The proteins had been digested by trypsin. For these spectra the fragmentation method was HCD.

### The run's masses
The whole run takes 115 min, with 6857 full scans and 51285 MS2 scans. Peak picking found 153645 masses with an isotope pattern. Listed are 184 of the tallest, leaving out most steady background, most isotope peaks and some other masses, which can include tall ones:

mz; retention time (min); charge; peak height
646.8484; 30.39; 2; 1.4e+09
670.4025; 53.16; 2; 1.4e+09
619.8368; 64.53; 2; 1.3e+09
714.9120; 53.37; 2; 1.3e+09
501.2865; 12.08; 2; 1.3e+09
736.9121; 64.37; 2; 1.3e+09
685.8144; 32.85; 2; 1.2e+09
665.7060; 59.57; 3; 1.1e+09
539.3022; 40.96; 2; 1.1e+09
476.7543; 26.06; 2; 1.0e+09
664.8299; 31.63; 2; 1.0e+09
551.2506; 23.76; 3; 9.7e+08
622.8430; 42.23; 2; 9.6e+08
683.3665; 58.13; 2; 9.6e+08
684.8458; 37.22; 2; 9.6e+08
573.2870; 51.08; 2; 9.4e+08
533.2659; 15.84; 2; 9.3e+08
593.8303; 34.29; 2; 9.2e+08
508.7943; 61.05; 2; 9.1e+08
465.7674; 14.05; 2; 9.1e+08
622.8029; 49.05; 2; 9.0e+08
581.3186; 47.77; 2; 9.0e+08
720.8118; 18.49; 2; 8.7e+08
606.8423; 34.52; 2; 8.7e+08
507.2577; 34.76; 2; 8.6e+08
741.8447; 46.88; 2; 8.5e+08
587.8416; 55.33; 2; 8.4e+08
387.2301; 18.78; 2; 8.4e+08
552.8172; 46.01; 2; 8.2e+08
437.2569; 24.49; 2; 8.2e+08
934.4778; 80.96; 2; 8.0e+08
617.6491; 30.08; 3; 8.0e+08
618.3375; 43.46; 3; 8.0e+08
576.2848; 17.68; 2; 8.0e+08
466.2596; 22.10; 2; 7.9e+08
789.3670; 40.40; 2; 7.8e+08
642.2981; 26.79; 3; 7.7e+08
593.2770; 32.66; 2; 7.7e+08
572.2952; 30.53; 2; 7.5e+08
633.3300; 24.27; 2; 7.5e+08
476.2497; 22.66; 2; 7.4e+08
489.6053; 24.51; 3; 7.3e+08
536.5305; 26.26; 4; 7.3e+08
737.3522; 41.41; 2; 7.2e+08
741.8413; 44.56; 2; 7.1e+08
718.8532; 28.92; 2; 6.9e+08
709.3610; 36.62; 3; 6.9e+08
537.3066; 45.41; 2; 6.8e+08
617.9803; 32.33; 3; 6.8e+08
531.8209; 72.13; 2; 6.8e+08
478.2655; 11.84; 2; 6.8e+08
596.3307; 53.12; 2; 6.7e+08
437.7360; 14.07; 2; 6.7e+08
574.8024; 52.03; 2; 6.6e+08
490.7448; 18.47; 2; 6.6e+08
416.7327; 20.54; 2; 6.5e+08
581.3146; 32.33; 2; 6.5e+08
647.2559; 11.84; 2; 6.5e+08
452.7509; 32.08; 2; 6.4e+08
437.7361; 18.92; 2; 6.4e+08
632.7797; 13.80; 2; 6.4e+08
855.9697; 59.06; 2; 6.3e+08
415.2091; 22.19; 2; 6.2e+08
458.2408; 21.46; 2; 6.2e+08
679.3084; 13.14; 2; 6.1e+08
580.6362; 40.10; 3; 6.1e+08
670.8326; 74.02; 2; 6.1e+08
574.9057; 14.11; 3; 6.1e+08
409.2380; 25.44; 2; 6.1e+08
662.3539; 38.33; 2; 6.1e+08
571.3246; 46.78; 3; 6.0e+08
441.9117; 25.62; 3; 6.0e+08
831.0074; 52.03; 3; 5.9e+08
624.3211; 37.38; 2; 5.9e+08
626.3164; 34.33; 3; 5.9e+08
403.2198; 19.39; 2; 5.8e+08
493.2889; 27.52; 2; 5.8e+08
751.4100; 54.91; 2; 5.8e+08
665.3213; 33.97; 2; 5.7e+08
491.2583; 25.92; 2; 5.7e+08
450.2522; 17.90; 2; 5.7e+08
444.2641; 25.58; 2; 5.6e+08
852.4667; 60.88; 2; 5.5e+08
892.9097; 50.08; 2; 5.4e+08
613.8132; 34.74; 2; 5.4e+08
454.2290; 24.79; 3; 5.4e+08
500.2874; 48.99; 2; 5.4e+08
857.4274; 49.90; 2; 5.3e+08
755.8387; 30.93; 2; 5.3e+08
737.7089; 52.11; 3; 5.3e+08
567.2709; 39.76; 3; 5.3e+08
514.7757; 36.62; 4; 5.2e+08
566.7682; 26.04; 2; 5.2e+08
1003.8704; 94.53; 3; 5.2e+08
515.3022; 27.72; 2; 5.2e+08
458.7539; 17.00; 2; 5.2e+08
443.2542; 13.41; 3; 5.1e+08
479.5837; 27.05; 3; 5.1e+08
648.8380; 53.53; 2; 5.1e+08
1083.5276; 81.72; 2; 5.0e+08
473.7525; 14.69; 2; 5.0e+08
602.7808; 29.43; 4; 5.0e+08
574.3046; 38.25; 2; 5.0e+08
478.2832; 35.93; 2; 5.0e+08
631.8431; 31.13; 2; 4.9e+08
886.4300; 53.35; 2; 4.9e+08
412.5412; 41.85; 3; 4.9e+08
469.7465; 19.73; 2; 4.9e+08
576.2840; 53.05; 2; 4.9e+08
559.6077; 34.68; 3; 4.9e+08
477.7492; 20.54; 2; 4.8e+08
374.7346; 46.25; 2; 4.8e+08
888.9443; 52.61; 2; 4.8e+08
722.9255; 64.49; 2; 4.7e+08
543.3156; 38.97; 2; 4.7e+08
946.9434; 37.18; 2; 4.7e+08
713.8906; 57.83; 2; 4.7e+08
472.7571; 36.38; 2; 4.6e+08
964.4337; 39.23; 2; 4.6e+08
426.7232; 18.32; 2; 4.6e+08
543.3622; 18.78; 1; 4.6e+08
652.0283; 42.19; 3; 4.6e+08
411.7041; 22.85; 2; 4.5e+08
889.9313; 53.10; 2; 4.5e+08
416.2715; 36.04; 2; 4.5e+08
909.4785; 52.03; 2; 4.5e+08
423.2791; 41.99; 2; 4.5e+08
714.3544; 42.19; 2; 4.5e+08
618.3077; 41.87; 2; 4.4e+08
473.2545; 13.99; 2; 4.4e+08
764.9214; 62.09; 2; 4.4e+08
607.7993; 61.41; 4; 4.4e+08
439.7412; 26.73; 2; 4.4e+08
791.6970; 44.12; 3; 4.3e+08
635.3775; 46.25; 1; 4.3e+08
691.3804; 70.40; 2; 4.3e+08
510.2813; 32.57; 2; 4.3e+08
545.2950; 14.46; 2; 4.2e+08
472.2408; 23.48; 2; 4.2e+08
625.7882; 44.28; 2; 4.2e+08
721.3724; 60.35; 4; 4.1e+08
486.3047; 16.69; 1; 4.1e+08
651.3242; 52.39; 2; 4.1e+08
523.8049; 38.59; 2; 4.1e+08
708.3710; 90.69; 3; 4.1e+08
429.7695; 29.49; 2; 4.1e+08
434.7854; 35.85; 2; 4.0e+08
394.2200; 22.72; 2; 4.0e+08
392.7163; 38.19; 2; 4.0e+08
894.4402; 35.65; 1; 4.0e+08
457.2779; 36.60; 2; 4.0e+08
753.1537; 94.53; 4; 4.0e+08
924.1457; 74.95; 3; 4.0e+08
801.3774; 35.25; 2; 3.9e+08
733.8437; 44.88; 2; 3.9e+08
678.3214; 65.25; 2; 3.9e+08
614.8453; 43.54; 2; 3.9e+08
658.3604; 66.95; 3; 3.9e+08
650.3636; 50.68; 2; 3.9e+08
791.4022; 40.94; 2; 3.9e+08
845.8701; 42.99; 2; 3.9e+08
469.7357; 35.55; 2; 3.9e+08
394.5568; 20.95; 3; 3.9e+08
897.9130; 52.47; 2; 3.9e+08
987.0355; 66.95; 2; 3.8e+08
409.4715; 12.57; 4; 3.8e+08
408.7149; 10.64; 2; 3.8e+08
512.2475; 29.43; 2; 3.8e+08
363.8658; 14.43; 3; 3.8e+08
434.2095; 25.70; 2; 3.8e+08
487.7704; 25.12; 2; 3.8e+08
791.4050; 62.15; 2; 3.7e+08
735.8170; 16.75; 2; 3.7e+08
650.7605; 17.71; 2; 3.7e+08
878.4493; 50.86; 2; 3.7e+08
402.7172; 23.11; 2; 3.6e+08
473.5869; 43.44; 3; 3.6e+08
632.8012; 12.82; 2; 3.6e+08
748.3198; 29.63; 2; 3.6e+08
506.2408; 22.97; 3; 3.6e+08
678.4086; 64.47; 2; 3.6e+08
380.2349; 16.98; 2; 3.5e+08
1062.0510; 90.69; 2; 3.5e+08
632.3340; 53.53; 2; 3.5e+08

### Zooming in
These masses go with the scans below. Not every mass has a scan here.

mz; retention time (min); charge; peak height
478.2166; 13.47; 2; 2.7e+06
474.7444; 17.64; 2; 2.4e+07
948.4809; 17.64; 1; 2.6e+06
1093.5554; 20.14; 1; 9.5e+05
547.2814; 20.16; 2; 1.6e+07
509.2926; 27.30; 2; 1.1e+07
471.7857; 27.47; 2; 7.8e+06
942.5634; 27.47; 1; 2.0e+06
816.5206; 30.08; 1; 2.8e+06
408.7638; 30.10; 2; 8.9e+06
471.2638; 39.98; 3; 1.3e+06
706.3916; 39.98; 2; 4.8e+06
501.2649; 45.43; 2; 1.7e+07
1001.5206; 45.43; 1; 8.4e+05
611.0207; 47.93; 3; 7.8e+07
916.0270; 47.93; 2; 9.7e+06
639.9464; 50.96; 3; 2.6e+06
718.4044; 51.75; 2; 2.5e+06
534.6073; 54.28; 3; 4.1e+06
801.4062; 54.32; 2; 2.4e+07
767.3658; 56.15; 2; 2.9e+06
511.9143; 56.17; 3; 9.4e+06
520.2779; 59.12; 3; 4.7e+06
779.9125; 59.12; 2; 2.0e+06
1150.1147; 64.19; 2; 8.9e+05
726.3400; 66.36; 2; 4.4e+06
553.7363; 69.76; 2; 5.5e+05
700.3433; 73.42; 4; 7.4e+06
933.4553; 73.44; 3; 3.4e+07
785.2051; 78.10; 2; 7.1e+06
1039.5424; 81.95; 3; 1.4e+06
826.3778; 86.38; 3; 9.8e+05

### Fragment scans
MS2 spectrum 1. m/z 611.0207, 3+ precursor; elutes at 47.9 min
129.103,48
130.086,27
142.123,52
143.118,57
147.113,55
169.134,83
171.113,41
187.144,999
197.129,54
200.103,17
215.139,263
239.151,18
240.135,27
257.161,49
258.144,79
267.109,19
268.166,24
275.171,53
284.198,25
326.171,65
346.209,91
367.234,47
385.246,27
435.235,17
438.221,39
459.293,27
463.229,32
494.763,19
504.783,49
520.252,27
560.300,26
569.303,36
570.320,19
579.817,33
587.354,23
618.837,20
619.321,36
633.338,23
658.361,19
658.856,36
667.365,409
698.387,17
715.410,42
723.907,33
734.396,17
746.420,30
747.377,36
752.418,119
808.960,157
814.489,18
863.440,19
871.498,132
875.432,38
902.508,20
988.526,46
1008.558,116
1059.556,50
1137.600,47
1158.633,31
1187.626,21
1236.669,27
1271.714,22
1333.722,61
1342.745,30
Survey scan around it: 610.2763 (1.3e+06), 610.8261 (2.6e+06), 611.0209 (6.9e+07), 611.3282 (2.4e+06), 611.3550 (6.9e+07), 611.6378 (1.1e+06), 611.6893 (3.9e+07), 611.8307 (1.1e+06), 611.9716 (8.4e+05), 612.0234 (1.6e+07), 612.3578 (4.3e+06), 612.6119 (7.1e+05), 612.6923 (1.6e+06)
Putative peptide: TIIGLPVEHGVQQLAQK
Probability correct: 99%
Explained peaks:
m/z 129.103: y1-H2O
m/z 130.086: y1-NH3
m/z 143.118: internal IG-CO
m/z 147.113: y1
m/z 171.113: internal IG
m/z 187.144: a2
m/z 197.129: b2-H2O
m/z 200.103: internal AQ
m/z 215.139: b2
m/z 257.161: y2-H2O
m/z 258.144: y2-NH3
m/z 267.109: internal EH
m/z 268.166: internal GLP
m/z 275.171: y2
m/z 284.198: internal IIG
m/z 326.171: internal PVE
m/z 346.209: y3
m/z 367.234: b4-H2O
m/z 385.246: b4
m/z 459.293: y4
m/z 463.229: internal PVEH
m/z 504.783: y9++
m/z 520.252: internal PVEHG
m/z 560.300: y10-H2O++
m/z 569.303: y10++
m/z 570.320: y5-NH3
m/z 587.354: y5
m/z 618.837: y11++
m/z 619.321: internal PVEHGV
m/z 658.361: y12-H2O++
m/z 658.856: y12-NH3++
m/z 667.365: y12++
m/z 698.387: y6-NH3
m/z 715.410: y6
m/z 723.907: y13++
m/z 752.418: y14++
m/z 808.960: y15++
m/z 871.498: y8
m/z 1008.558: y9
m/z 1137.600: y10
m/z 1236.669: y11
m/z 1333.722: y12

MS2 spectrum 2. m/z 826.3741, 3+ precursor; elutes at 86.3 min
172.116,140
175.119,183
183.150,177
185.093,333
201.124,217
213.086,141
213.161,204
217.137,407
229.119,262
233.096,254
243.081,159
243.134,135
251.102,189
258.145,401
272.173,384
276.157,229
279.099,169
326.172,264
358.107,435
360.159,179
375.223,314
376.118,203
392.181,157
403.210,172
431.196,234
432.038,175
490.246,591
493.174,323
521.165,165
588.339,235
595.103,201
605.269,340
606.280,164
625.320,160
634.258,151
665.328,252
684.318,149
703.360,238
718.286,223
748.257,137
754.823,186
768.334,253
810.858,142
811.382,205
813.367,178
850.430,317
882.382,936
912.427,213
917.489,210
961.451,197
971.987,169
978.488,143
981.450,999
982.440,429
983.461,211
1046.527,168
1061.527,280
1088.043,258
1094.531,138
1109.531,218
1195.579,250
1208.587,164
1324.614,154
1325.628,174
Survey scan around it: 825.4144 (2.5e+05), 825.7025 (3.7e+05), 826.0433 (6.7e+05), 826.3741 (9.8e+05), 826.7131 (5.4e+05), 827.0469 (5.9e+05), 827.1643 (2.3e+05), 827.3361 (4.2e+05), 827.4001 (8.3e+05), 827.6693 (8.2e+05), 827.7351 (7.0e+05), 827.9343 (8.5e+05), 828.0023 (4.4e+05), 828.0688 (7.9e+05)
Putative peptide: MIDAMGFGTDIETIVNYDSMPR selected as M+1
Probability correct: 25%
Explained peaks:
m/z 175.119: y1
m/z 217.137: a2
m/z 272.173: y2
m/z 360.159: b3
m/z 403.210: y3
m/z 431.196: b4
m/z 490.246: y4
m/z 605.269: y5
m/z 768.334: y6
m/z 882.382: y7
m/z 981.450: y8
m/z 1094.531: y9
m/z 1195.579: y10
m/z 1324.614: y11
m/z 1325.628: y11 M+1

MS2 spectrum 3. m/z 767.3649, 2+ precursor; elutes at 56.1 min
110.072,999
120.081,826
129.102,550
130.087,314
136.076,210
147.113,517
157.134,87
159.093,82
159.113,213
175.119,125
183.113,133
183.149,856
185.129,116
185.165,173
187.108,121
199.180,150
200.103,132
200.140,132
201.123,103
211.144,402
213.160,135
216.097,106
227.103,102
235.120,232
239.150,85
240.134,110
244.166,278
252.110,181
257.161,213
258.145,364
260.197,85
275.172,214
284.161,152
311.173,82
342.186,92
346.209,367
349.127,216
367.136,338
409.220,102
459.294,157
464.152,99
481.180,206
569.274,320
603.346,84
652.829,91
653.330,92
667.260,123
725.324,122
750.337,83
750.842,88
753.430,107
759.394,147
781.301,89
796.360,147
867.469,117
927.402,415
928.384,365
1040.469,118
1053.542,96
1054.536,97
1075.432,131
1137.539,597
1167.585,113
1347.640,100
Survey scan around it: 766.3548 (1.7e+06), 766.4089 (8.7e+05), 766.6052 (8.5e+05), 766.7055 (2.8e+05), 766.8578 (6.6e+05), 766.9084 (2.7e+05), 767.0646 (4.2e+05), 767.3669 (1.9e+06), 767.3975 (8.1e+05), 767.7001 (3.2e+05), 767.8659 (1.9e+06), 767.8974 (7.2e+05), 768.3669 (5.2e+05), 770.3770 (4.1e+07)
Putative peptide: DNHNWNFFLAQK
Probability correct: 99%
Explained peaks:
m/z 110.072: Imm-H
m/z 120.081: Imm-F
m/z 129.102: y1-H2O
m/z 130.087: y1-NH3
m/z 147.113: y1
m/z 157.134: internal LA-CO
m/z 159.093: Imm-W
m/z 185.129: internal LA
m/z 200.103: internal AQ
m/z 252.110: internal NH
m/z 257.161: y2-H2O
m/z 258.145: y2-NH3
m/z 275.172: y2
m/z 346.209: y3
m/z 349.127: b3-H2O
m/z 367.136: b3
m/z 459.294: y4
m/z 464.152: b4-NH3
m/z 481.180: b4
m/z 652.829: y10++
m/z 653.330: y10++ M+1
m/z 667.260: b5
m/z 753.430: y6
m/z 781.301: b6
m/z 867.469: y7
m/z 928.384: b7
m/z 1053.542: y8
m/z 1075.432: b8
m/z 1167.585: y9

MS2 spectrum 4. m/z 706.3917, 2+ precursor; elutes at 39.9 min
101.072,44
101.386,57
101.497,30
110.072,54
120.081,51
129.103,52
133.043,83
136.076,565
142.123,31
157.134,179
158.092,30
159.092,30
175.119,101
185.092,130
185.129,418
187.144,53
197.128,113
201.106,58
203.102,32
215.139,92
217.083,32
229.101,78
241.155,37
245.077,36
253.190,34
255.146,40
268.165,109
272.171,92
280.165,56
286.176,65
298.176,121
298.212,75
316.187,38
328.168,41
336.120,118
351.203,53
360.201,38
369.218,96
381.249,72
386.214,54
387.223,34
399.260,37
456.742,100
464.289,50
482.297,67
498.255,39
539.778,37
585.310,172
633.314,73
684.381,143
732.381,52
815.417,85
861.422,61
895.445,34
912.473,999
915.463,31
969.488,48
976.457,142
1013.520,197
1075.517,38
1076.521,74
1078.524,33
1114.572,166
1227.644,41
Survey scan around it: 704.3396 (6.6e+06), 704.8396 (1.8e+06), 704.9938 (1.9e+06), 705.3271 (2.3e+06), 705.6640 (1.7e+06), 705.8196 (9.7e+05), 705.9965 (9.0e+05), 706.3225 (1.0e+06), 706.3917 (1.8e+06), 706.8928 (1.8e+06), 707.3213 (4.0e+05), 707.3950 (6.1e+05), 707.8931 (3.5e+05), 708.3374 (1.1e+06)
Putative peptide: LALTTPMVAQNPR
Probability correct: 99%
Explained peaks:
m/z 101.072: Imm-Q
m/z 157.134: a2
m/z 158.092: y1-NH3
m/z 175.119: y1
m/z 185.092: internal TT-H2O
m/z 185.129: b2
m/z 187.144: internal LT-CO
m/z 197.128: internal LT-H2O
m/z 201.106: internal PM-CO
m/z 203.102: internal TT
m/z 215.139: internal LT
m/z 229.101: internal PM
m/z 255.146: y2-NH3
m/z 268.165: internal ALT-H2O
m/z 272.171: y2
m/z 286.176: internal ALT
m/z 298.176: internal LTT-H2O
m/z 298.212: b3
m/z 316.187: internal LTT
m/z 328.168: internal PMV
m/z 381.249: b4-H2O
m/z 386.214: y3
m/z 387.223: internal ALTT
m/z 399.260: b4
m/z 456.742: y8++
m/z 482.297: b5-H2O
m/z 498.255: y9-H2O++
m/z 585.310: y5
m/z 684.381: y6
m/z 815.417: y7
m/z 895.445: y8-NH3
m/z 912.473: y8
m/z 1013.520: y9
m/z 1114.572: y10
m/z 1227.644: y11

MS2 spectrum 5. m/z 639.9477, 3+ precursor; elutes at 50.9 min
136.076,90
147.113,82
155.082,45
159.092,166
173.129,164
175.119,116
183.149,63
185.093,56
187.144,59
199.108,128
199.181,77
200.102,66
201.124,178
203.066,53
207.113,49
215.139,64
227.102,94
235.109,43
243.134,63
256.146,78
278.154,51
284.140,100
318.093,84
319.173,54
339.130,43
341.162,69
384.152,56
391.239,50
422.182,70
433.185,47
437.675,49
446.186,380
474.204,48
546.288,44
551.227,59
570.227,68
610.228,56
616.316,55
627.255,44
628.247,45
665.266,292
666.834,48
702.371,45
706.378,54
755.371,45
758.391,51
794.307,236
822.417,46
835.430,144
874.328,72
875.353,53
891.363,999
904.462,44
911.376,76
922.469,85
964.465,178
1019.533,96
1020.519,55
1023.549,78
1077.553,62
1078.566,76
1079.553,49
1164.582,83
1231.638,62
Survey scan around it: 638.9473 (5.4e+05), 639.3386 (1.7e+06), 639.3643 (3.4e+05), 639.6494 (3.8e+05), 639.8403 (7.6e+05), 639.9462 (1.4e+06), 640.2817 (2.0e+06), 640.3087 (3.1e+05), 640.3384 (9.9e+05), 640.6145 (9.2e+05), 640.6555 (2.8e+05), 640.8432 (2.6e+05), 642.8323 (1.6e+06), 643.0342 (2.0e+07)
Putative peptide: ETGNWGPWVPENEC[Carbamidomethyl]SR
Probability correct: 90%
Explained peaks:
m/z 155.082: internal GP
m/z 159.092: Imm-W
m/z 175.119: y1
m/z 199.108: internal PE-CO
m/z 227.102: internal PE
m/z 256.146: internal PW-CO
m/z 284.140: internal PW
m/z 341.162: internal WGP
m/z 384.152: b4-H2O
m/z 422.182: y3
m/z 437.675: y7-NH3++
m/z 446.186: y7++
m/z 551.227: y4
m/z 570.227: b5-H2O
m/z 627.255: b6-H2O
m/z 628.247: b6-NH3
m/z 665.266: y5
m/z 794.307: y6
m/z 874.328: y7-NH3
m/z 891.363: y7
m/z 911.376: b8-NH3

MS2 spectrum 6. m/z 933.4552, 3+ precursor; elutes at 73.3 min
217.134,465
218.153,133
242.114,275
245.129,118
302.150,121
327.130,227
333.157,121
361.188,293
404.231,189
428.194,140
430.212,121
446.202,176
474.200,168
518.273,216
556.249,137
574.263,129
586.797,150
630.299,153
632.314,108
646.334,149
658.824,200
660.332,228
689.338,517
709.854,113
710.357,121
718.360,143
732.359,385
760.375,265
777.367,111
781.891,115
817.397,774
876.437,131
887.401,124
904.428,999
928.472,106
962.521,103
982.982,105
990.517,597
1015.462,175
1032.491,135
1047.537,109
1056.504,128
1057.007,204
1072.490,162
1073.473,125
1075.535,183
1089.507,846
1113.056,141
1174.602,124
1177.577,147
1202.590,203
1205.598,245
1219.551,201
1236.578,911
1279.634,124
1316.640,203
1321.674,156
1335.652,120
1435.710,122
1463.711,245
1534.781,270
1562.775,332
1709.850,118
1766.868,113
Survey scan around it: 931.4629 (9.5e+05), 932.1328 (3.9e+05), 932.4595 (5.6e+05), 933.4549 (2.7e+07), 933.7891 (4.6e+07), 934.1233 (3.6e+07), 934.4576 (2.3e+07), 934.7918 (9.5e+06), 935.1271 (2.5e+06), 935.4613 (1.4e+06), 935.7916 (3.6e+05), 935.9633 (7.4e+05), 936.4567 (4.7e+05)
Putative peptide: SGPFGQLFRPDNFVFGQSGAGNNWAK
Probability correct: 60%
Other possibilities: SGPFGQIFRPDNFVFGQSGAGNNWAK, probability 40%
Explained peaks, assuming the first:
m/z 217.134: internal PF-CO
m/z 218.153: y2
m/z 242.114: b3
m/z 245.129: internal PF
m/z 302.150: internal GPF
m/z 327.130: internal PDN
m/z 333.157: internal FGQ
m/z 361.188: internal NFV
m/z 404.231: y3
m/z 428.194: b5-H2O
m/z 430.212: internal PFGQ
m/z 446.202: b5
m/z 474.200: internal PDNF
m/z 518.273: y4
m/z 556.249: b6-H2O
m/z 574.263: b6
m/z 632.314: y5
m/z 658.824: b12++
m/z 689.338: y6
m/z 732.359: b13++
m/z 760.375: y7
m/z 781.891: b14++
m/z 817.397: y8
m/z 887.401: y9-NH3
m/z 904.428: y9
m/z 962.521: a9
m/z 982.982: y18++
m/z 990.517: b9
m/z 1015.462: y10-NH3
m/z 1032.491: y10
m/z 1056.504: y19++
m/z 1057.007: y19++ M+1
m/z 1072.490: y11-NH3
m/z 1089.507: y11
m/z 1113.056: y20++
m/z 1174.602: a11
m/z 1202.590: b11
m/z 1205.598: y22++
m/z 1219.551: y12-NH3
m/z 1236.578: y12
m/z 1316.640: b12
m/z 1335.652: y13
m/z 1435.710: a13
m/z 1463.711: b13
m/z 1534.781: a14
m/z 1562.775: b14
m/z 1709.850: b15
m/z 1766.868: b16

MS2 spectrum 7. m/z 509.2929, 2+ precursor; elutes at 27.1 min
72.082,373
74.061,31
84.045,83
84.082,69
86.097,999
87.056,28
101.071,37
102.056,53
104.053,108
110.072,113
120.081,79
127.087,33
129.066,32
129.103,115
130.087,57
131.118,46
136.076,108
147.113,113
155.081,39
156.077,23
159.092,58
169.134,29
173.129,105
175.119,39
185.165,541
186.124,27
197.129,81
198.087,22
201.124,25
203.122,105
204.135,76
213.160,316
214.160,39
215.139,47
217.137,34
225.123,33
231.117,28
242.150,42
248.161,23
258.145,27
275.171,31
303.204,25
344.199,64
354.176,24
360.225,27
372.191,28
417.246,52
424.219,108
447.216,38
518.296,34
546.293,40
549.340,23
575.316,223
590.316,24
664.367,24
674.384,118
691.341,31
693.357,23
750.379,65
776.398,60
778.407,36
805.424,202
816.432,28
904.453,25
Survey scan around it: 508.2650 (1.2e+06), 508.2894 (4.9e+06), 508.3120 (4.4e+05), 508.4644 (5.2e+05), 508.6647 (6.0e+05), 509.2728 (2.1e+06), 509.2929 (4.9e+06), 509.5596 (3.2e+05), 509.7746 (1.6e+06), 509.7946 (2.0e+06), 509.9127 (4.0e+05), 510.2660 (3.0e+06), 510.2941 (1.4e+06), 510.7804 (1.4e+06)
Putative peptide: VIMVGTGGVGK
Probability correct: 99%
Explained peaks:
m/z 72.082: Imm-V
m/z 74.061: Imm-T
m/z 84.082: Imm-K-NH3
m/z 86.097: Imm-L/I
m/z 104.053: Imm-M
m/z 129.103: y1-H2O
m/z 130.087: y1-NH3
m/z 147.113: y1
m/z 185.165: a2
m/z 186.124: y2-H2O
m/z 203.122: internal MV-CO
m/z 204.135: y2
m/z 213.160: b2
m/z 231.117: internal MV
m/z 258.145: internal VGT
m/z 303.204: y3
m/z 344.199: b3
m/z 360.225: y4
m/z 417.246: y5
m/z 518.296: y6
m/z 575.316: y7
m/z 674.384: y8
m/z 805.424: y9

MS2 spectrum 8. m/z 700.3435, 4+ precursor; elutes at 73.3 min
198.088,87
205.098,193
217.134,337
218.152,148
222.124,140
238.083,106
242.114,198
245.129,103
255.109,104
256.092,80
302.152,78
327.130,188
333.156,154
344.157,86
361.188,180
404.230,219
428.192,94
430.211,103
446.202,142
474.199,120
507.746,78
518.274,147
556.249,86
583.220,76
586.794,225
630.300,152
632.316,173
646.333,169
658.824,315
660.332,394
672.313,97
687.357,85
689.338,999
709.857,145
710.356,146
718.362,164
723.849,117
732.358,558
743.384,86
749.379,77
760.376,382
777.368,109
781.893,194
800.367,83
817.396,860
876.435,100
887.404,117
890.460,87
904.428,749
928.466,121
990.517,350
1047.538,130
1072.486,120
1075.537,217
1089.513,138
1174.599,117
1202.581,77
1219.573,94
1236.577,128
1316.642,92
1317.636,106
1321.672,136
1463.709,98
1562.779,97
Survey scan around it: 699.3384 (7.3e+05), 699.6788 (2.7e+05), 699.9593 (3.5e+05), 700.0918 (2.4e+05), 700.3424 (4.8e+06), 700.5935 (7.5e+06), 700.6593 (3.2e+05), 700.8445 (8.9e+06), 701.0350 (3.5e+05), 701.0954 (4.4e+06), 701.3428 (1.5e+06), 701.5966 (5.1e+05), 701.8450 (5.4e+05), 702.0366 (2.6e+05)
Putative peptide: SGPFGQLFRPDNFVFGQSGAGNNWAK
Probability correct: 60%
Other possibilities: SGPFGQIFRPDNFVFGQSGAGNNWAK, probability 40%
Explained peaks, assuming the first:
m/z 205.098: internal FG
m/z 217.134: internal PF-CO
m/z 218.152: y2
m/z 242.114: b3
m/z 245.129: internal PF
m/z 302.152: internal GPF
m/z 327.130: internal PDN
m/z 333.156: internal FGQ
m/z 344.157: internal QSGA
m/z 361.188: internal NFV
m/z 404.230: y3
m/z 428.192: b5-H2O
m/z 430.211: internal PFGQ
m/z 446.202: b5
m/z 474.199: internal PDNF
m/z 507.746: y10-H2O++
m/z 518.274: y4
m/z 556.249: b6-H2O
m/z 632.316: y5
m/z 658.824: b12++
m/z 672.313: y6-NH3
m/z 689.338: y6
m/z 723.849: b13-NH3++
m/z 732.358: b13++
m/z 760.376: y7
m/z 781.893: b14++
m/z 800.367: y8-NH3
m/z 817.396: y8
m/z 887.404: y9-NH3
m/z 904.428: y9
m/z 990.517: b9
m/z 1072.486: y11-NH3
m/z 1089.513: y11
m/z 1236.577: y12
m/z 1316.642: b12
m/z 1317.636: y13-H2O
m/z 1463.709: b13
m/z 1562.779: b14

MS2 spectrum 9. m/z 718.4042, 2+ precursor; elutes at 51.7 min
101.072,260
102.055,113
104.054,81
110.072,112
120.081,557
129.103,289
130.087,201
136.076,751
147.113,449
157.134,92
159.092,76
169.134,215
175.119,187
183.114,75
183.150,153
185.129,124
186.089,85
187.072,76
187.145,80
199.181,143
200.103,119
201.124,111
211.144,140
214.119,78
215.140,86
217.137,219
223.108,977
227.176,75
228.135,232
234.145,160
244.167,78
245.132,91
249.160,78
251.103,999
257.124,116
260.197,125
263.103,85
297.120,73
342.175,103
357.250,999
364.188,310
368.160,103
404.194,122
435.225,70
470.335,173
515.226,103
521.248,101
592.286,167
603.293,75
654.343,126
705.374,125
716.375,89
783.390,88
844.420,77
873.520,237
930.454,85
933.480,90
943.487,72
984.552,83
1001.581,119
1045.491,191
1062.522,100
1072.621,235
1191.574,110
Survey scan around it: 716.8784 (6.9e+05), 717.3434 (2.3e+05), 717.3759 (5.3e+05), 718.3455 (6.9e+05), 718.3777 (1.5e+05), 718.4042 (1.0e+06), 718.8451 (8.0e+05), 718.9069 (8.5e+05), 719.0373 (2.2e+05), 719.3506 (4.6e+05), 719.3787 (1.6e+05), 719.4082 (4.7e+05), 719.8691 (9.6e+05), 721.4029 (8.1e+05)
Putative peptide: SYIAQGQAFIPLK
Probability correct: 99%
Explained peaks:
m/z 101.072: Imm-Q
m/z 120.081: Imm-F
m/z 129.103: y1-H2O
m/z 130.087: y1-NH3
m/z 136.076: Imm-Y
m/z 147.113: y1
m/z 157.134: internal IA-CO
m/z 183.150: internal IP-CO
m/z 185.129: internal IA
m/z 186.089: internal QG
m/z 200.103: internal AQ
m/z 211.144: internal IP
m/z 223.108: a2
m/z 251.103: b2
m/z 257.124: internal AQG
m/z 260.197: y2
m/z 357.250: y3
m/z 364.188: b3
m/z 404.194: internal GQAF
m/z 435.225: b4
m/z 470.335: y4
m/z 873.520: y8
m/z 984.552: y9-NH3
m/z 1001.581: y9
m/z 1062.522: b10-NH3
m/z 1072.621: y10

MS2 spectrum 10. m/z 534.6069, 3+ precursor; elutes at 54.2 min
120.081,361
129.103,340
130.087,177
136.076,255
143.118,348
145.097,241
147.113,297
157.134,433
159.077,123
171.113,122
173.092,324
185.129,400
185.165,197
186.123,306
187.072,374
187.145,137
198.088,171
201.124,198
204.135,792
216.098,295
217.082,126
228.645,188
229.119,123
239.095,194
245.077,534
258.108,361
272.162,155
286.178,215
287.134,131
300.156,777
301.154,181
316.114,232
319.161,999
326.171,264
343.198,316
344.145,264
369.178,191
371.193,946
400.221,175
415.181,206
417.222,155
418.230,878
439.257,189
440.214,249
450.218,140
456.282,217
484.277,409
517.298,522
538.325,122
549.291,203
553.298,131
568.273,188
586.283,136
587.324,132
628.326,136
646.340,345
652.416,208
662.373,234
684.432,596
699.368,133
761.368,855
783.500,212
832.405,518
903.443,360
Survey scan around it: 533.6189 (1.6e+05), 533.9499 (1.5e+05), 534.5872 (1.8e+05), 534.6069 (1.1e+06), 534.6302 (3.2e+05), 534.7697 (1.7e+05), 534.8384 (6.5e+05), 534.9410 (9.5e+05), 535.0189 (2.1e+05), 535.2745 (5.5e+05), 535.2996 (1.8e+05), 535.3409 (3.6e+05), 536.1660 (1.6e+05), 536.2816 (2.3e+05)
Putative peptide: LADAISQAADEVVDGK
Probability correct: 99%
Explained peaks:
m/z 129.103: y1-H2O
m/z 130.087: y1-NH3
m/z 147.113: y1
m/z 157.134: a2
m/z 159.077: internal AD-CO
m/z 185.129: b2
m/z 186.123: y2-H2O
m/z 187.072: internal AD
m/z 198.088: internal SQ-H2O
m/z 201.124: internal IS
m/z 204.135: y2
m/z 216.098: internal SQ
m/z 217.082: internal DE-CO
m/z 229.119: internal EV
m/z 245.077: internal DE
m/z 258.108: internal ADA
m/z 272.162: a3
m/z 287.134: internal SQA
m/z 300.156: b3
m/z 301.154: y3-H2O
m/z 316.114: internal ADE
m/z 319.161: y3
m/z 343.198: a4
m/z 344.145: internal DEV
m/z 371.193: b4
m/z 400.221: y4-H2O
m/z 415.181: internal ADEV
m/z 418.230: y4
m/z 456.282: a5
m/z 484.277: b5
m/z 517.298: y5
m/z 553.298: b6-H2O
m/z 628.326: y6-H2O
m/z 646.340: y6
m/z 699.368: b7
m/z 761.368: y7
m/z 832.405: y8
m/z 903.443: y9

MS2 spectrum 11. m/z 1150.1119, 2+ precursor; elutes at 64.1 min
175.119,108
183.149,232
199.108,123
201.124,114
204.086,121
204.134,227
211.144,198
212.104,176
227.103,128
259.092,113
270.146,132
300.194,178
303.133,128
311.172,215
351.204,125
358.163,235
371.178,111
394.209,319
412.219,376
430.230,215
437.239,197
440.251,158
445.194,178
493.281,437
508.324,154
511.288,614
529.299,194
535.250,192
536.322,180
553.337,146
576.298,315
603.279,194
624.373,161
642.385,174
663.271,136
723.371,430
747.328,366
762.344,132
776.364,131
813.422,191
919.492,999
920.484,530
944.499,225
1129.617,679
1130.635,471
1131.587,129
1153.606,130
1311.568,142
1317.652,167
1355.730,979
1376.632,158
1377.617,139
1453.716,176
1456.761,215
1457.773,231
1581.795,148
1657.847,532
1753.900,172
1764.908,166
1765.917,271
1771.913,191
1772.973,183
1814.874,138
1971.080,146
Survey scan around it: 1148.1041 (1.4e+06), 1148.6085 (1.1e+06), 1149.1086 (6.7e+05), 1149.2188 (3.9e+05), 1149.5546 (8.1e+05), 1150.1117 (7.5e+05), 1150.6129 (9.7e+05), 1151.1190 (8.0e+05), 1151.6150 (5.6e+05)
Putative peptide: AASVTVISNTPEPLPVFGSDIGK
Probability correct: 99%
Explained peaks:
m/z 183.149: internal PL-CO
m/z 199.108: internal TP
m/z 201.124: internal VT
m/z 204.134: y2
m/z 211.144: internal PL
m/z 212.104: b3-H2O
m/z 227.103: internal PE
m/z 300.194: y3-NH3
m/z 303.133: internal SNT
m/z 311.172: b4-H2O
m/z 412.219: b5-H2O
m/z 430.230: b5
m/z 437.239: internal PEPL
m/z 511.288: b6-H2O
m/z 529.299: b6
m/z 576.298: y6
m/z 603.279: internal PVFGSD
m/z 624.373: b7-H2O
m/z 642.385: b7
m/z 723.371: y7
m/z 919.492: y9
m/z 944.499: b10
m/z 1129.617: y11
m/z 1355.730: y13
m/z 1456.761: y14
m/z 1457.773: y14 M+1
m/z 1657.847: y16
m/z 1753.900: y17-NH3
m/z 1971.080: y19

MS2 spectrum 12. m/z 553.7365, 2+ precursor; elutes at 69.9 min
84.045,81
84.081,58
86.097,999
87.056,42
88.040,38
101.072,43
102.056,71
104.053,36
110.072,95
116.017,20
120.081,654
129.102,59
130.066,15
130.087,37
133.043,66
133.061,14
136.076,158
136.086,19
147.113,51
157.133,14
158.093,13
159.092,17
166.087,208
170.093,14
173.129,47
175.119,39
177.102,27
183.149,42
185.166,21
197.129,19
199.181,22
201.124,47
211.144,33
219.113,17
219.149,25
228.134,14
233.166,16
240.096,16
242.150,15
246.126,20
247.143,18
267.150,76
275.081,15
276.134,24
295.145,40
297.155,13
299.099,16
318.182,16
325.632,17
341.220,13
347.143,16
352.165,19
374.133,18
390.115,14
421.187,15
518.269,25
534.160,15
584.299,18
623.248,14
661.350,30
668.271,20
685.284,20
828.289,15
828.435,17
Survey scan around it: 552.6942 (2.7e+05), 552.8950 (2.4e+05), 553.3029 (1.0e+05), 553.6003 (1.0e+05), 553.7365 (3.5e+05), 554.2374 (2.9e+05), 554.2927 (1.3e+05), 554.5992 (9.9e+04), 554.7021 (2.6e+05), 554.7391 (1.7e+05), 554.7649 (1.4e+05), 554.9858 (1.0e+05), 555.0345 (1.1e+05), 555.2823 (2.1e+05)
Putative peptide: FFGSDNC[Carbamidomethyl]IF
Probability correct: 95%
Explained peaks:
m/z 86.097: Imm-L/I
m/z 87.056: Imm-N
m/z 88.040: Imm-D
m/z 120.081: Imm-F
m/z 133.043: Imm-C(cam)
m/z 166.087: y1
m/z 267.150: a2
m/z 275.081: internal NC[Carbamidomethyl]
m/z 295.145: b2
m/z 352.165: b3
m/z 374.133: internal GSDN
m/z 421.187: b4-H2O
m/z 668.271: b6
m/z 828.289: b7

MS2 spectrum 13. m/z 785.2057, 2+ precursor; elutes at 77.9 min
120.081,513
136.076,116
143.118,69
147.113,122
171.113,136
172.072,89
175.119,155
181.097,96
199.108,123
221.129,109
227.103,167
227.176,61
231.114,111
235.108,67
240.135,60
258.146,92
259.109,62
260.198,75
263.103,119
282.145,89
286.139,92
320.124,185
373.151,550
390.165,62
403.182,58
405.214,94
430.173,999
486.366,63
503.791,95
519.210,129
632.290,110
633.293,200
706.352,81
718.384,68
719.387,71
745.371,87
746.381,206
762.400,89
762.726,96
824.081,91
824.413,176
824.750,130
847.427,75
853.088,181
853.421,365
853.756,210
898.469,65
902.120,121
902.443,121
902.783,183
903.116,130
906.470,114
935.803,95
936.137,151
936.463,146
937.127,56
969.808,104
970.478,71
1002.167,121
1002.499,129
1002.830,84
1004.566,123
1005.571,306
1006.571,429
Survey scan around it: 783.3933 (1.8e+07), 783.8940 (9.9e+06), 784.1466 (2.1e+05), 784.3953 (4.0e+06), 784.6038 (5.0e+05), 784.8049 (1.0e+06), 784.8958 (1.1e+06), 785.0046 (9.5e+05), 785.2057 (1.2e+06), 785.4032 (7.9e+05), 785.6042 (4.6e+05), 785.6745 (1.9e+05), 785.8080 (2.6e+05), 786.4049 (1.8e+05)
Putative peptide: unidentified

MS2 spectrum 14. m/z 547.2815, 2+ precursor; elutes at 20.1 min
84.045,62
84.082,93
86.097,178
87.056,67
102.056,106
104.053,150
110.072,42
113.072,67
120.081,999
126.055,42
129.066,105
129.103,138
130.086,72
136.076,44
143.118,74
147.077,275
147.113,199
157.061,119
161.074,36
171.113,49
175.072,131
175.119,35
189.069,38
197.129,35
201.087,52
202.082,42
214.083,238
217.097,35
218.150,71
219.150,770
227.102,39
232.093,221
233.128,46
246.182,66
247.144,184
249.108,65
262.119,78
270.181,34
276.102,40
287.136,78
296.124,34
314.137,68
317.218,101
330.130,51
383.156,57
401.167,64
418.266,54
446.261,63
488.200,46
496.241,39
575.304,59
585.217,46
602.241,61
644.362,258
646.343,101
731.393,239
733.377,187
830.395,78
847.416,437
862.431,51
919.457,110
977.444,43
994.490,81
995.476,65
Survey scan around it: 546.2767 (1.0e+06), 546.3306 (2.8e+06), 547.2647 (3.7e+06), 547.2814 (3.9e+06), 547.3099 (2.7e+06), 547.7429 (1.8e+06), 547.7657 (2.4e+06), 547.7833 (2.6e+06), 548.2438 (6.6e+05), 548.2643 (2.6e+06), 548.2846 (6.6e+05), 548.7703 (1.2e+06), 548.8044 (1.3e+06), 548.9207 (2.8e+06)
Putative peptide: VFNSAEEAVK
Probability correct: 99%
Explained peaks:
m/z 84.045: Imm-E-H2O
m/z 84.082: Imm-K-NH3
m/z 87.056: Imm-N
m/z 102.056: Imm-E
m/z 120.081: Imm-F
m/z 129.103: y1-H2O
m/z 130.086: y1-NH3
m/z 143.118: internal AV-CO
m/z 147.113: y1
m/z 171.113: internal AV
m/z 201.087: internal AE
m/z 202.082: internal NS
m/z 219.150: a2
m/z 246.182: y2
m/z 247.144: b2
m/z 262.119: internal FN
m/z 317.218: y3
m/z 330.130: internal AEE
m/z 401.167: internal AEEA
m/z 446.261: y4
m/z 575.304: y5
m/z 646.343: y6
m/z 733.377: y7
m/z 830.395: y8-NH3
m/z 847.416: y8
m/z 994.490: y9

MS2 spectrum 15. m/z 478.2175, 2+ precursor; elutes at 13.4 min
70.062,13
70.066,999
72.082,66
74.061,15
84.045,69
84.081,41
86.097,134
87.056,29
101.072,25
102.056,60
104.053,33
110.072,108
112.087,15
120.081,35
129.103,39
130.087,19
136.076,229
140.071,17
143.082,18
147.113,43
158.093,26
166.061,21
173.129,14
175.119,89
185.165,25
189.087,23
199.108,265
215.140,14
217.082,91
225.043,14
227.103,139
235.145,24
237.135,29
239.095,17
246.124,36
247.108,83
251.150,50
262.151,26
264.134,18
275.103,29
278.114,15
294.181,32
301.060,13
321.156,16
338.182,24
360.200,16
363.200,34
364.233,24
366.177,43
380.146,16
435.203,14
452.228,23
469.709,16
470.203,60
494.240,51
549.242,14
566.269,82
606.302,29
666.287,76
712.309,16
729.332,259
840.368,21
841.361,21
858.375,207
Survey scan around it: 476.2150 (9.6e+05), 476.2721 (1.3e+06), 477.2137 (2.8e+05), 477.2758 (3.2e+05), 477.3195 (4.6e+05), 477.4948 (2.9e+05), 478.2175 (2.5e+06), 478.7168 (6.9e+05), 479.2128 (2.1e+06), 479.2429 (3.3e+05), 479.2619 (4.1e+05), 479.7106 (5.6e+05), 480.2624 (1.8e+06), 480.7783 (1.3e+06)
Putative peptide: PEYNNYR
Probability correct: 99%
Explained peaks:
m/z 70.066: Imm-P
m/z 84.045: Imm-E-H2O
m/z 87.056: Imm-N
m/z 102.056: Imm-E
m/z 112.087: Imm-R-NH3
m/z 136.076: Imm-Y
m/z 158.093: y1-NH3
m/z 175.119: y1
m/z 199.108: a2
m/z 227.103: b2
m/z 278.114: internal YN
m/z 321.156: y2-NH3
m/z 338.182: y2
m/z 435.203: y3-NH3
m/z 452.228: y3
m/z 469.709: precursor-NH3++
m/z 549.242: y4-NH3
m/z 566.269: y4
m/z 712.309: y5-NH3
m/z 729.332: y5
m/z 840.368: y6-H2O
m/z 858.375: y6

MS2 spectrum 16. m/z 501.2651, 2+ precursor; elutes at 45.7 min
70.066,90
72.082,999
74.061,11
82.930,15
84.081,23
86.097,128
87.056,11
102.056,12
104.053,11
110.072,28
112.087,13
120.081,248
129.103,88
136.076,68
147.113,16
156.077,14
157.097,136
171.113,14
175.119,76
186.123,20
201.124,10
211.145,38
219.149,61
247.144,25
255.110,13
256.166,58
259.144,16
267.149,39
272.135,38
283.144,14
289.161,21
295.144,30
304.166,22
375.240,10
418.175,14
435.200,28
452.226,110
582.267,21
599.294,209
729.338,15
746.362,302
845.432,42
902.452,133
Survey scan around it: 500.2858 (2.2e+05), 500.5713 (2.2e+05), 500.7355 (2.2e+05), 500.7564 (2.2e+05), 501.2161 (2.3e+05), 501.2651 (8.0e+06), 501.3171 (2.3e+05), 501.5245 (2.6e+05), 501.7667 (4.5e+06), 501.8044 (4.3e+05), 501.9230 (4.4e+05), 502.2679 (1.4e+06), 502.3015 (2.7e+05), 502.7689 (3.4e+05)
Putative peptide: VGVFFYNR
Probability correct: 99%
Explained peaks:
m/z 72.082: Imm-V
m/z 87.056: Imm-N
m/z 112.087: Imm-R-NH3
m/z 120.081: Imm-F
m/z 129.103: a2
m/z 136.076: Imm-Y
m/z 157.097: b2
m/z 175.119: y1
m/z 219.149: internal VF-CO
m/z 247.144: internal VF
m/z 256.166: b3
m/z 267.149: internal FF-CO
m/z 272.135: y2-NH3
m/z 289.161: y2
m/z 295.144: internal FF
m/z 304.166: internal GVF
m/z 435.200: y3-NH3
m/z 452.226: y3
m/z 582.267: y4-NH3
m/z 599.294: y4
m/z 729.338: y5-NH3
m/z 746.362: y5
m/z 845.432: y6
m/z 902.452: y7

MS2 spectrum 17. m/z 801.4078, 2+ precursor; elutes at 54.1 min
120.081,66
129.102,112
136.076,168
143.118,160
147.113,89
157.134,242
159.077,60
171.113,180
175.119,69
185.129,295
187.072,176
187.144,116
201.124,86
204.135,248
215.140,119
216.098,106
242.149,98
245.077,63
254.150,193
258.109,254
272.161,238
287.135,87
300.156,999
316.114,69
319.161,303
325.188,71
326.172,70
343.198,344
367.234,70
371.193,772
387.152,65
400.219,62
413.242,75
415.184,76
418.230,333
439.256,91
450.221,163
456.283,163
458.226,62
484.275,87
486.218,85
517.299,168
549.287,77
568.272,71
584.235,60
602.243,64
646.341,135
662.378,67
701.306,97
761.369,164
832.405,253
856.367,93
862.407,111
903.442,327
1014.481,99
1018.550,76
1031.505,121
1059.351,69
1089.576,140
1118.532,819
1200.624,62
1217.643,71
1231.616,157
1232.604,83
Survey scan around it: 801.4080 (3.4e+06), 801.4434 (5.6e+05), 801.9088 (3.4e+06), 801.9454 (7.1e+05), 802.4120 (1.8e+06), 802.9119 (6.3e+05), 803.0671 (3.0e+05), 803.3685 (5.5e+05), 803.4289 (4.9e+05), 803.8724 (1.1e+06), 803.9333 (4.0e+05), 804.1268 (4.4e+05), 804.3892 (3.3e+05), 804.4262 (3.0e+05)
The same neutral mass as scan 10, at another charge and at about the same time. The peaks in common include that scan's y2, y3, y4, y5, y6, y7, y8 and y9.
Putative peptide: LADAISQAADEVVDGK
Probability correct: 99%
Explained peaks:
m/z 129.102: y1-H2O
m/z 147.113: y1
m/z 157.134: a2
m/z 159.077: internal AD-CO
m/z 185.129: b2
m/z 187.072: internal AD
m/z 201.124: internal IS
m/z 204.135: y2
m/z 216.098: internal SQ
m/z 245.077: internal DE
m/z 258.109: internal ADA
m/z 272.161: a3
m/z 287.135: internal SQA
m/z 300.156: b3
m/z 316.114: internal ADE
m/z 319.161: y3
m/z 343.198: a4
m/z 371.193: b4
m/z 387.152: internal AADE
m/z 400.219: y4-H2O
m/z 415.184: internal ADEV
m/z 418.230: y4
m/z 456.283: a5
m/z 484.275: b5
m/z 517.299: y5
m/z 646.341: y6
m/z 761.369: y7
m/z 832.405: y8
m/z 903.442: y9
m/z 1014.481: y10-NH3
m/z 1031.505: y10
m/z 1118.532: y11
m/z 1231.616: y12

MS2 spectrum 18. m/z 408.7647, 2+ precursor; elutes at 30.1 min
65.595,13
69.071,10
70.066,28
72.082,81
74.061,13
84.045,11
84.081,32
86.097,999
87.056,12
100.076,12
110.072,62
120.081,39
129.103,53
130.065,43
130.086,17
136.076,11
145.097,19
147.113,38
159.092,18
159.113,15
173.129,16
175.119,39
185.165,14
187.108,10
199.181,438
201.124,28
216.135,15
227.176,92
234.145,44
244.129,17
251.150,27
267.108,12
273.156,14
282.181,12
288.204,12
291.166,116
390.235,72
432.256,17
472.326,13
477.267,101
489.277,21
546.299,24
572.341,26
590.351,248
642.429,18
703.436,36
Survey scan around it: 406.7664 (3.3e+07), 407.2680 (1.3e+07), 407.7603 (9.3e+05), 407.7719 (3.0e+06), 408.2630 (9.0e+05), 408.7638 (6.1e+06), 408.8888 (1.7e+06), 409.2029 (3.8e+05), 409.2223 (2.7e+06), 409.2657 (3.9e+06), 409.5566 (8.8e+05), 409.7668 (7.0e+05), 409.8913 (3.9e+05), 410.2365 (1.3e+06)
Putative peptide: LILSVGSK
Probability correct: 99%
Explained peaks:
m/z 72.082: Imm-V
m/z 84.081: Imm-K-NH3
m/z 86.097: Imm-L/I
m/z 129.103: y1-H2O
m/z 130.086: y1-NH3
m/z 147.113: y1
m/z 173.129: internal LS-CO
m/z 187.108: y4-NH3++
m/z 199.181: a2
m/z 201.124: internal LS
m/z 216.135: y2-H2O
m/z 227.176: b2
m/z 234.145: y2
m/z 244.129: internal SVG
m/z 273.156: y3-H2O
m/z 291.166: y3
m/z 390.235: y4
m/z 477.267: y5
m/z 572.341: y6-H2O
m/z 590.351: y6
m/z 703.436: y7

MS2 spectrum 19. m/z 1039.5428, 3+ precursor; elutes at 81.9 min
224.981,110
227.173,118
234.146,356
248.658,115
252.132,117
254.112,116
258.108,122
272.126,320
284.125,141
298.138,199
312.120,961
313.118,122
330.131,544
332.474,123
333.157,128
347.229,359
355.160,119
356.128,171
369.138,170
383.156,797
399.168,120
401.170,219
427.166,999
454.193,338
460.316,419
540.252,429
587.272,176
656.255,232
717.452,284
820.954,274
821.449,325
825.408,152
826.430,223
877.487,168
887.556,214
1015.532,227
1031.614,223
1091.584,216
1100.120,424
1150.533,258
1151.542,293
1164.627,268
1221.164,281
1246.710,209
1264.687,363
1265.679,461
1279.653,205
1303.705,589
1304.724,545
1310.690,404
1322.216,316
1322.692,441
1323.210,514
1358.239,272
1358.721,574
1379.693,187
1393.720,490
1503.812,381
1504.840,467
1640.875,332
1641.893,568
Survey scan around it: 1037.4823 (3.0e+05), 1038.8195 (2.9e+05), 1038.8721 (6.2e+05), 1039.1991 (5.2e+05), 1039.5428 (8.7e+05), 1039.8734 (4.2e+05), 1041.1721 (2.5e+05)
Putative peptide: EAEAADSLEGFQLIHSLGGGTGSGLGSLLISK selected as M+2
Probability correct: 99%
Explained peaks:
m/z 234.146: y2
m/z 254.112: internal AEA-H2O
m/z 258.108: internal AAD
m/z 272.126: internal AEA
m/z 312.120: b3-H2O
m/z 330.131: b3
m/z 333.157: internal GFQ
m/z 347.229: y3
m/z 383.156: b4-H2O
m/z 401.170: b4
m/z 454.193: b5-H2O
m/z 460.316: y4
m/z 656.255: b7-H2O
m/z 717.452: y7
m/z 820.954: y18++
m/z 821.449: y18++ M+1
m/z 877.487: y19++
m/z 887.556: y9
m/z 1031.614: y11
m/z 1091.584: y23-NH3++
m/z 1100.120: y23++
m/z 1164.627: y24++
m/z 1221.164: y25++
m/z 1246.710: y14
m/z 1264.687: y26++
m/z 1303.705: y15
m/z 1322.216: y27++
m/z 1503.812: y17
m/z 1640.875: y18

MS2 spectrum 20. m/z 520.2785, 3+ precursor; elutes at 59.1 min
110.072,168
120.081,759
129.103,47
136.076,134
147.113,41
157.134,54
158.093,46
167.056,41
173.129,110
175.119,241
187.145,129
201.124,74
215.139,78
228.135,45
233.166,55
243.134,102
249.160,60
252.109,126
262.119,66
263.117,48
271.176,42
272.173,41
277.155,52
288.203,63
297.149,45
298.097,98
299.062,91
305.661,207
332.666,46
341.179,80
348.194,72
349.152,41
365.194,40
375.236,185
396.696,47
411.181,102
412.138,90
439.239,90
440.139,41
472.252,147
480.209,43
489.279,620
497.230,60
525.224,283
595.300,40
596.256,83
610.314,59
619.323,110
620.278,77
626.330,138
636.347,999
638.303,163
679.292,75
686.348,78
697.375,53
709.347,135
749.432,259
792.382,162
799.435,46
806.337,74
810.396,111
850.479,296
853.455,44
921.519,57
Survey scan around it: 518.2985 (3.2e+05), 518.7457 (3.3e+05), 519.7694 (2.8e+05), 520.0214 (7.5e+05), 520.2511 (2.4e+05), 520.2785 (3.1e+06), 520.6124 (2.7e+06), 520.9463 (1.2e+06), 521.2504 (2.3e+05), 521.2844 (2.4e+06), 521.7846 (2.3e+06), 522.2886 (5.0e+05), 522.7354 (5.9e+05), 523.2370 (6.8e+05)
Putative peptide: LC[Carbamidomethyl]HNLATLFNSLR
Probability correct: 99%
Explained peaks:
m/z 110.072: Imm-H
m/z 120.081: Imm-F
m/z 158.093: y1-NH3
m/z 173.129: internal SL-CO
m/z 175.119: y1
m/z 187.145: internal TL-CO
m/z 201.124: internal SL
m/z 215.139: internal TL
m/z 228.135: internal NL
m/z 252.109: internal HN
m/z 262.119: internal FN
m/z 263.117: b4++
m/z 271.176: y2-NH3
m/z 288.203: y2
m/z 298.097: internal C[Carbamidomethyl]H
m/z 349.152: internal FNS
m/z 365.194: internal HNL
m/z 375.236: y3
m/z 396.696: b7-H2O++
m/z 411.181: b3
m/z 412.138: internal C[Carbamidomethyl]HN
m/z 472.252: y4-NH3
m/z 489.279: y4
m/z 497.230: a4
m/z 525.224: b4
m/z 610.314: a5
m/z 619.323: y5-NH3
m/z 636.347: y5
m/z 638.303: b5
m/z 709.347: b6
m/z 749.432: y6
m/z 792.382: b7-H2O
m/z 810.396: b7
m/z 850.479: y7
m/z 921.519: y8

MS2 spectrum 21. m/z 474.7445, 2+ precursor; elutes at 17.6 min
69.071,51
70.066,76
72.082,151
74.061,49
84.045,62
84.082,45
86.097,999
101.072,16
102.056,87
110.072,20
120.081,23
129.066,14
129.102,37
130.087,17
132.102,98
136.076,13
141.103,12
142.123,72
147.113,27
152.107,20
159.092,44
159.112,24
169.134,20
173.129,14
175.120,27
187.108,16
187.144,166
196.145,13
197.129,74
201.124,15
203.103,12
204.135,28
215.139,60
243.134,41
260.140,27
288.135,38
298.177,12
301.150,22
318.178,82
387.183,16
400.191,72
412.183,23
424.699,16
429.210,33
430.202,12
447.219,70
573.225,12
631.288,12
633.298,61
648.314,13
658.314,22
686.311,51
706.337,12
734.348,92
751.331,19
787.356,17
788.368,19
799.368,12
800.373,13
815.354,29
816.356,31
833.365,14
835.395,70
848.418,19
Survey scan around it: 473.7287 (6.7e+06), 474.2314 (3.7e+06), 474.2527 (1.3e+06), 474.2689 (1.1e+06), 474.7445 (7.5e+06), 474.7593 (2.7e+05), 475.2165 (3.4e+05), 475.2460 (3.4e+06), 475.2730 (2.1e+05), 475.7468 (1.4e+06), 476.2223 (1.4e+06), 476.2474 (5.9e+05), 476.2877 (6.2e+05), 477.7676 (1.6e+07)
Putative peptide: ITTWENGK
Probability correct: 99%
Explained peaks:
m/z 74.061: Imm-T
m/z 84.045: Imm-E-H2O
m/z 84.082: Imm-K-NH3
m/z 86.097: Imm-L/I
m/z 102.056: Imm-E
m/z 129.102: y1-H2O
m/z 130.087: y1-NH3
m/z 147.113: y1
m/z 159.092: Imm-W
m/z 187.108: y2-NH3
m/z 187.144: a2
m/z 197.129: b2-H2O
m/z 203.103: internal TT
m/z 204.135: y2
m/z 215.139: b2
m/z 260.140: internal TW-CO
m/z 288.135: internal TW
m/z 298.177: b3-H2O
m/z 301.150: y3-NH3
m/z 318.178: y3
m/z 429.210: y4-H2O
m/z 447.219: y4
m/z 633.298: y5
m/z 734.348: y6
m/z 835.395: y7

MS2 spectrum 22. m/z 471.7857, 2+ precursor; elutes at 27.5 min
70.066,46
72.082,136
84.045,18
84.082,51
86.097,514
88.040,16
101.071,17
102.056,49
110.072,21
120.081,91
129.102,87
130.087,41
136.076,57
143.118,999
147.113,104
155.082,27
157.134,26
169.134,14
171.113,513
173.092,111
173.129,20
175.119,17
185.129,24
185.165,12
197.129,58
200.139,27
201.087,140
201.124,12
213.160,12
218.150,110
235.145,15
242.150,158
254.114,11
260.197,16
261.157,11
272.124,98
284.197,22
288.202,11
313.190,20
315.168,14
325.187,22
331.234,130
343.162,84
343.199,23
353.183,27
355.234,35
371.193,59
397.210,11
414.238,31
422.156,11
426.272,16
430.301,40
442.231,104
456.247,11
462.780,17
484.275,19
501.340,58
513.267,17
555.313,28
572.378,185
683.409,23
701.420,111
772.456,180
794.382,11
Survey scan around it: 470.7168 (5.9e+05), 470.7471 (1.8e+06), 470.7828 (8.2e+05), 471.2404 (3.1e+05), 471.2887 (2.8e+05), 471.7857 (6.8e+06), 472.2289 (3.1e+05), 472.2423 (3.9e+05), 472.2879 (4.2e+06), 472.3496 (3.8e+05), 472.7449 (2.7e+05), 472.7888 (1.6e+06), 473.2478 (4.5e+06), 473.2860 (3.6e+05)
Putative peptide: GLAEAAVIAK
Probability correct: 99%
Explained peaks:
m/z 72.082: Imm-V
m/z 84.045: Imm-E-H2O
m/z 84.082: Imm-K-NH3
m/z 86.097: Imm-L/I
m/z 102.056: Imm-E
m/z 129.102: y1-H2O
m/z 130.087: y1-NH3
m/z 143.118: a2
m/z 147.113: y1
m/z 157.134: internal LA-CO
m/z 171.113: b2
m/z 173.092: internal AE-CO
m/z 185.129: internal LA
m/z 185.165: internal VI-CO
m/z 200.139: y2-H2O
m/z 201.087: internal AE
m/z 201.124: y2-NH3
m/z 213.160: internal VI
m/z 218.150: y2
m/z 242.150: b3
m/z 254.114: internal AEA-H2O
m/z 272.124: internal AEA
m/z 284.197: internal AVI
m/z 331.234: y3
m/z 343.162: internal AEAA
m/z 343.199: a4
m/z 353.183: b4-H2O
m/z 355.234: internal AAVI
m/z 371.193: b4
m/z 414.238: a5
m/z 430.301: y4
m/z 442.231: b5
m/z 462.780: precursor-H2O++
m/z 501.340: y5
m/z 513.267: b6
m/z 572.378: y6
m/z 683.409: y7-H2O
m/z 701.420: y7
m/z 772.456: y8

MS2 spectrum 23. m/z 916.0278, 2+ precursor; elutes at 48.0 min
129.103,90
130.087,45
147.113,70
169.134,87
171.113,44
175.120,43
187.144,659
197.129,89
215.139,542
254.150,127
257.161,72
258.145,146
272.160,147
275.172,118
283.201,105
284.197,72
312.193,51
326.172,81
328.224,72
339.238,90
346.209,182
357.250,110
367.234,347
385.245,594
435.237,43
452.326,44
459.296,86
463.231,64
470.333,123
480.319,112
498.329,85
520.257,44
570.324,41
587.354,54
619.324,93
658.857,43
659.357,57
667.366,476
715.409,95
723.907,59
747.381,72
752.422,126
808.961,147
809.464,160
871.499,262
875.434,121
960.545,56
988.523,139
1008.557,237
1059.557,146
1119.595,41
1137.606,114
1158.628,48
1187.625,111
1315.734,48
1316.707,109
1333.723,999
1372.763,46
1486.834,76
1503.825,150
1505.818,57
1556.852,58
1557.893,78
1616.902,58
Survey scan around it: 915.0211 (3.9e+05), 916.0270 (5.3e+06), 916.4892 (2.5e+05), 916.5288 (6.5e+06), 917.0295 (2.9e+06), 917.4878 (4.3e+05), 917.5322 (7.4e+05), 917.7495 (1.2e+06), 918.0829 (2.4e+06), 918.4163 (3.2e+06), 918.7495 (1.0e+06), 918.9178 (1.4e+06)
Same neutral mass as scan 1, in a different charge state and at about the same time. Recurring here: that scan's y8, y9, y10, y12, y12++, y13++, y14++ and y15++.
Putative peptide: TIIGLPVEHGVQQLAQK
Probability correct: 99%
Explained peaks:
m/z 129.103: y1-H2O
m/z 130.087: y1-NH3
m/z 147.113: y1
m/z 171.113: internal IG
m/z 187.144: a2
m/z 197.129: b2-H2O
m/z 215.139: b2
m/z 257.161: y2-H2O
m/z 258.145: y2-NH3
m/z 275.172: y2
m/z 284.197: internal IIG
m/z 326.172: internal PVE
m/z 328.224: b3
m/z 346.209: y3
m/z 357.250: a4
m/z 367.234: b4-H2O
m/z 385.245: b4
m/z 459.296: y4
m/z 463.231: internal PVEH
m/z 470.333: a5
m/z 480.319: b5-H2O
m/z 498.329: b5
m/z 570.324: y5-NH3
m/z 587.354: y5
m/z 619.324: internal PVEHGV
m/z 658.857: y12-NH3++
m/z 659.357: y12-NH3++ M+1
m/z 667.366: y12++
m/z 715.409: y6
m/z 723.907: y13++
m/z 752.422: y14++
m/z 808.961: y15++
m/z 809.464: y15++ M+1
m/z 871.499: y8
m/z 960.545: b9
m/z 1008.557: y9
m/z 1119.595: y10-H2O
m/z 1137.606: y10
m/z 1316.707: y12-NH3
m/z 1333.723: y12
m/z 1372.763: b13
m/z 1503.825: y14
m/z 1616.902: y15

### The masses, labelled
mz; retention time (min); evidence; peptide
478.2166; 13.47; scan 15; PEYNNYR
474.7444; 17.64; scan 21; ITTWENGK
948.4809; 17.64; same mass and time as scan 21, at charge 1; ITTWENGK
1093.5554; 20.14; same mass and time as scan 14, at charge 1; VFNSAEEAVK
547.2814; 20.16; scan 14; VFNSAEEAVK
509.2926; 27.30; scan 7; VIMVGTGGVGK
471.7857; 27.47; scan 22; GLAEAAVIAK
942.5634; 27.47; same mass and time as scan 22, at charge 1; GLAEAAVIAK
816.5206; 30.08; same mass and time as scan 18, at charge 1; LILSVGSK
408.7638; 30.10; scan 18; LILSVGSK
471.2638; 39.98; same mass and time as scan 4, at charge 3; LALTTPMVAQNPR
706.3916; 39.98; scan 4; LALTTPMVAQNPR
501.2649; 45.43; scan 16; VGVFFYNR
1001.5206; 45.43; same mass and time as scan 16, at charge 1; VGVFFYNR
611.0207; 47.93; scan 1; TIIGLPVEHGVQQLAQK
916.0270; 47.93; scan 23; TIIGLPVEHGVQQLAQK
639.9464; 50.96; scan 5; ETGNWGPWVPENEC[Carbamidomethyl]SR
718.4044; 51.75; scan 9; SYIAQGQAFIPLK
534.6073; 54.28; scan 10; LADAISQAADEVVDGK
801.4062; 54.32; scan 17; LADAISQAADEVVDGK
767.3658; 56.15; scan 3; DNHNWNFFLAQK
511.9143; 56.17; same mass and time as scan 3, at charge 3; DNHNWNFFLAQK
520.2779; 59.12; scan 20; LC[Carbamidomethyl]HNLATLFNSLR
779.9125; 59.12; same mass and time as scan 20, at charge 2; LC[Carbamidomethyl]HNLATLFNSLR
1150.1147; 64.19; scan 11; AASVTVISNTPEPLPVFGSDIGK
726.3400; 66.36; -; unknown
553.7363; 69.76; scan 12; FFGSDNC[Carbamidomethyl]IF
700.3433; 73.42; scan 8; SGPFGQLFRPDNFVFGQSGAGNNWAK (I or L uncertain)
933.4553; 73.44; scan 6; SGPFGQLFRPDNFVFGQSGAGNNWAK (I or L uncertain)
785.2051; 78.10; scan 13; unknown
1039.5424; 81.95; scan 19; EAEAADSLEGFQLIHSLGGGTGSGLGSLLISK selected as M+2
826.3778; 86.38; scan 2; MIDAMGFGTDIETIVNYDSMPR selected as M+1 (only a guess)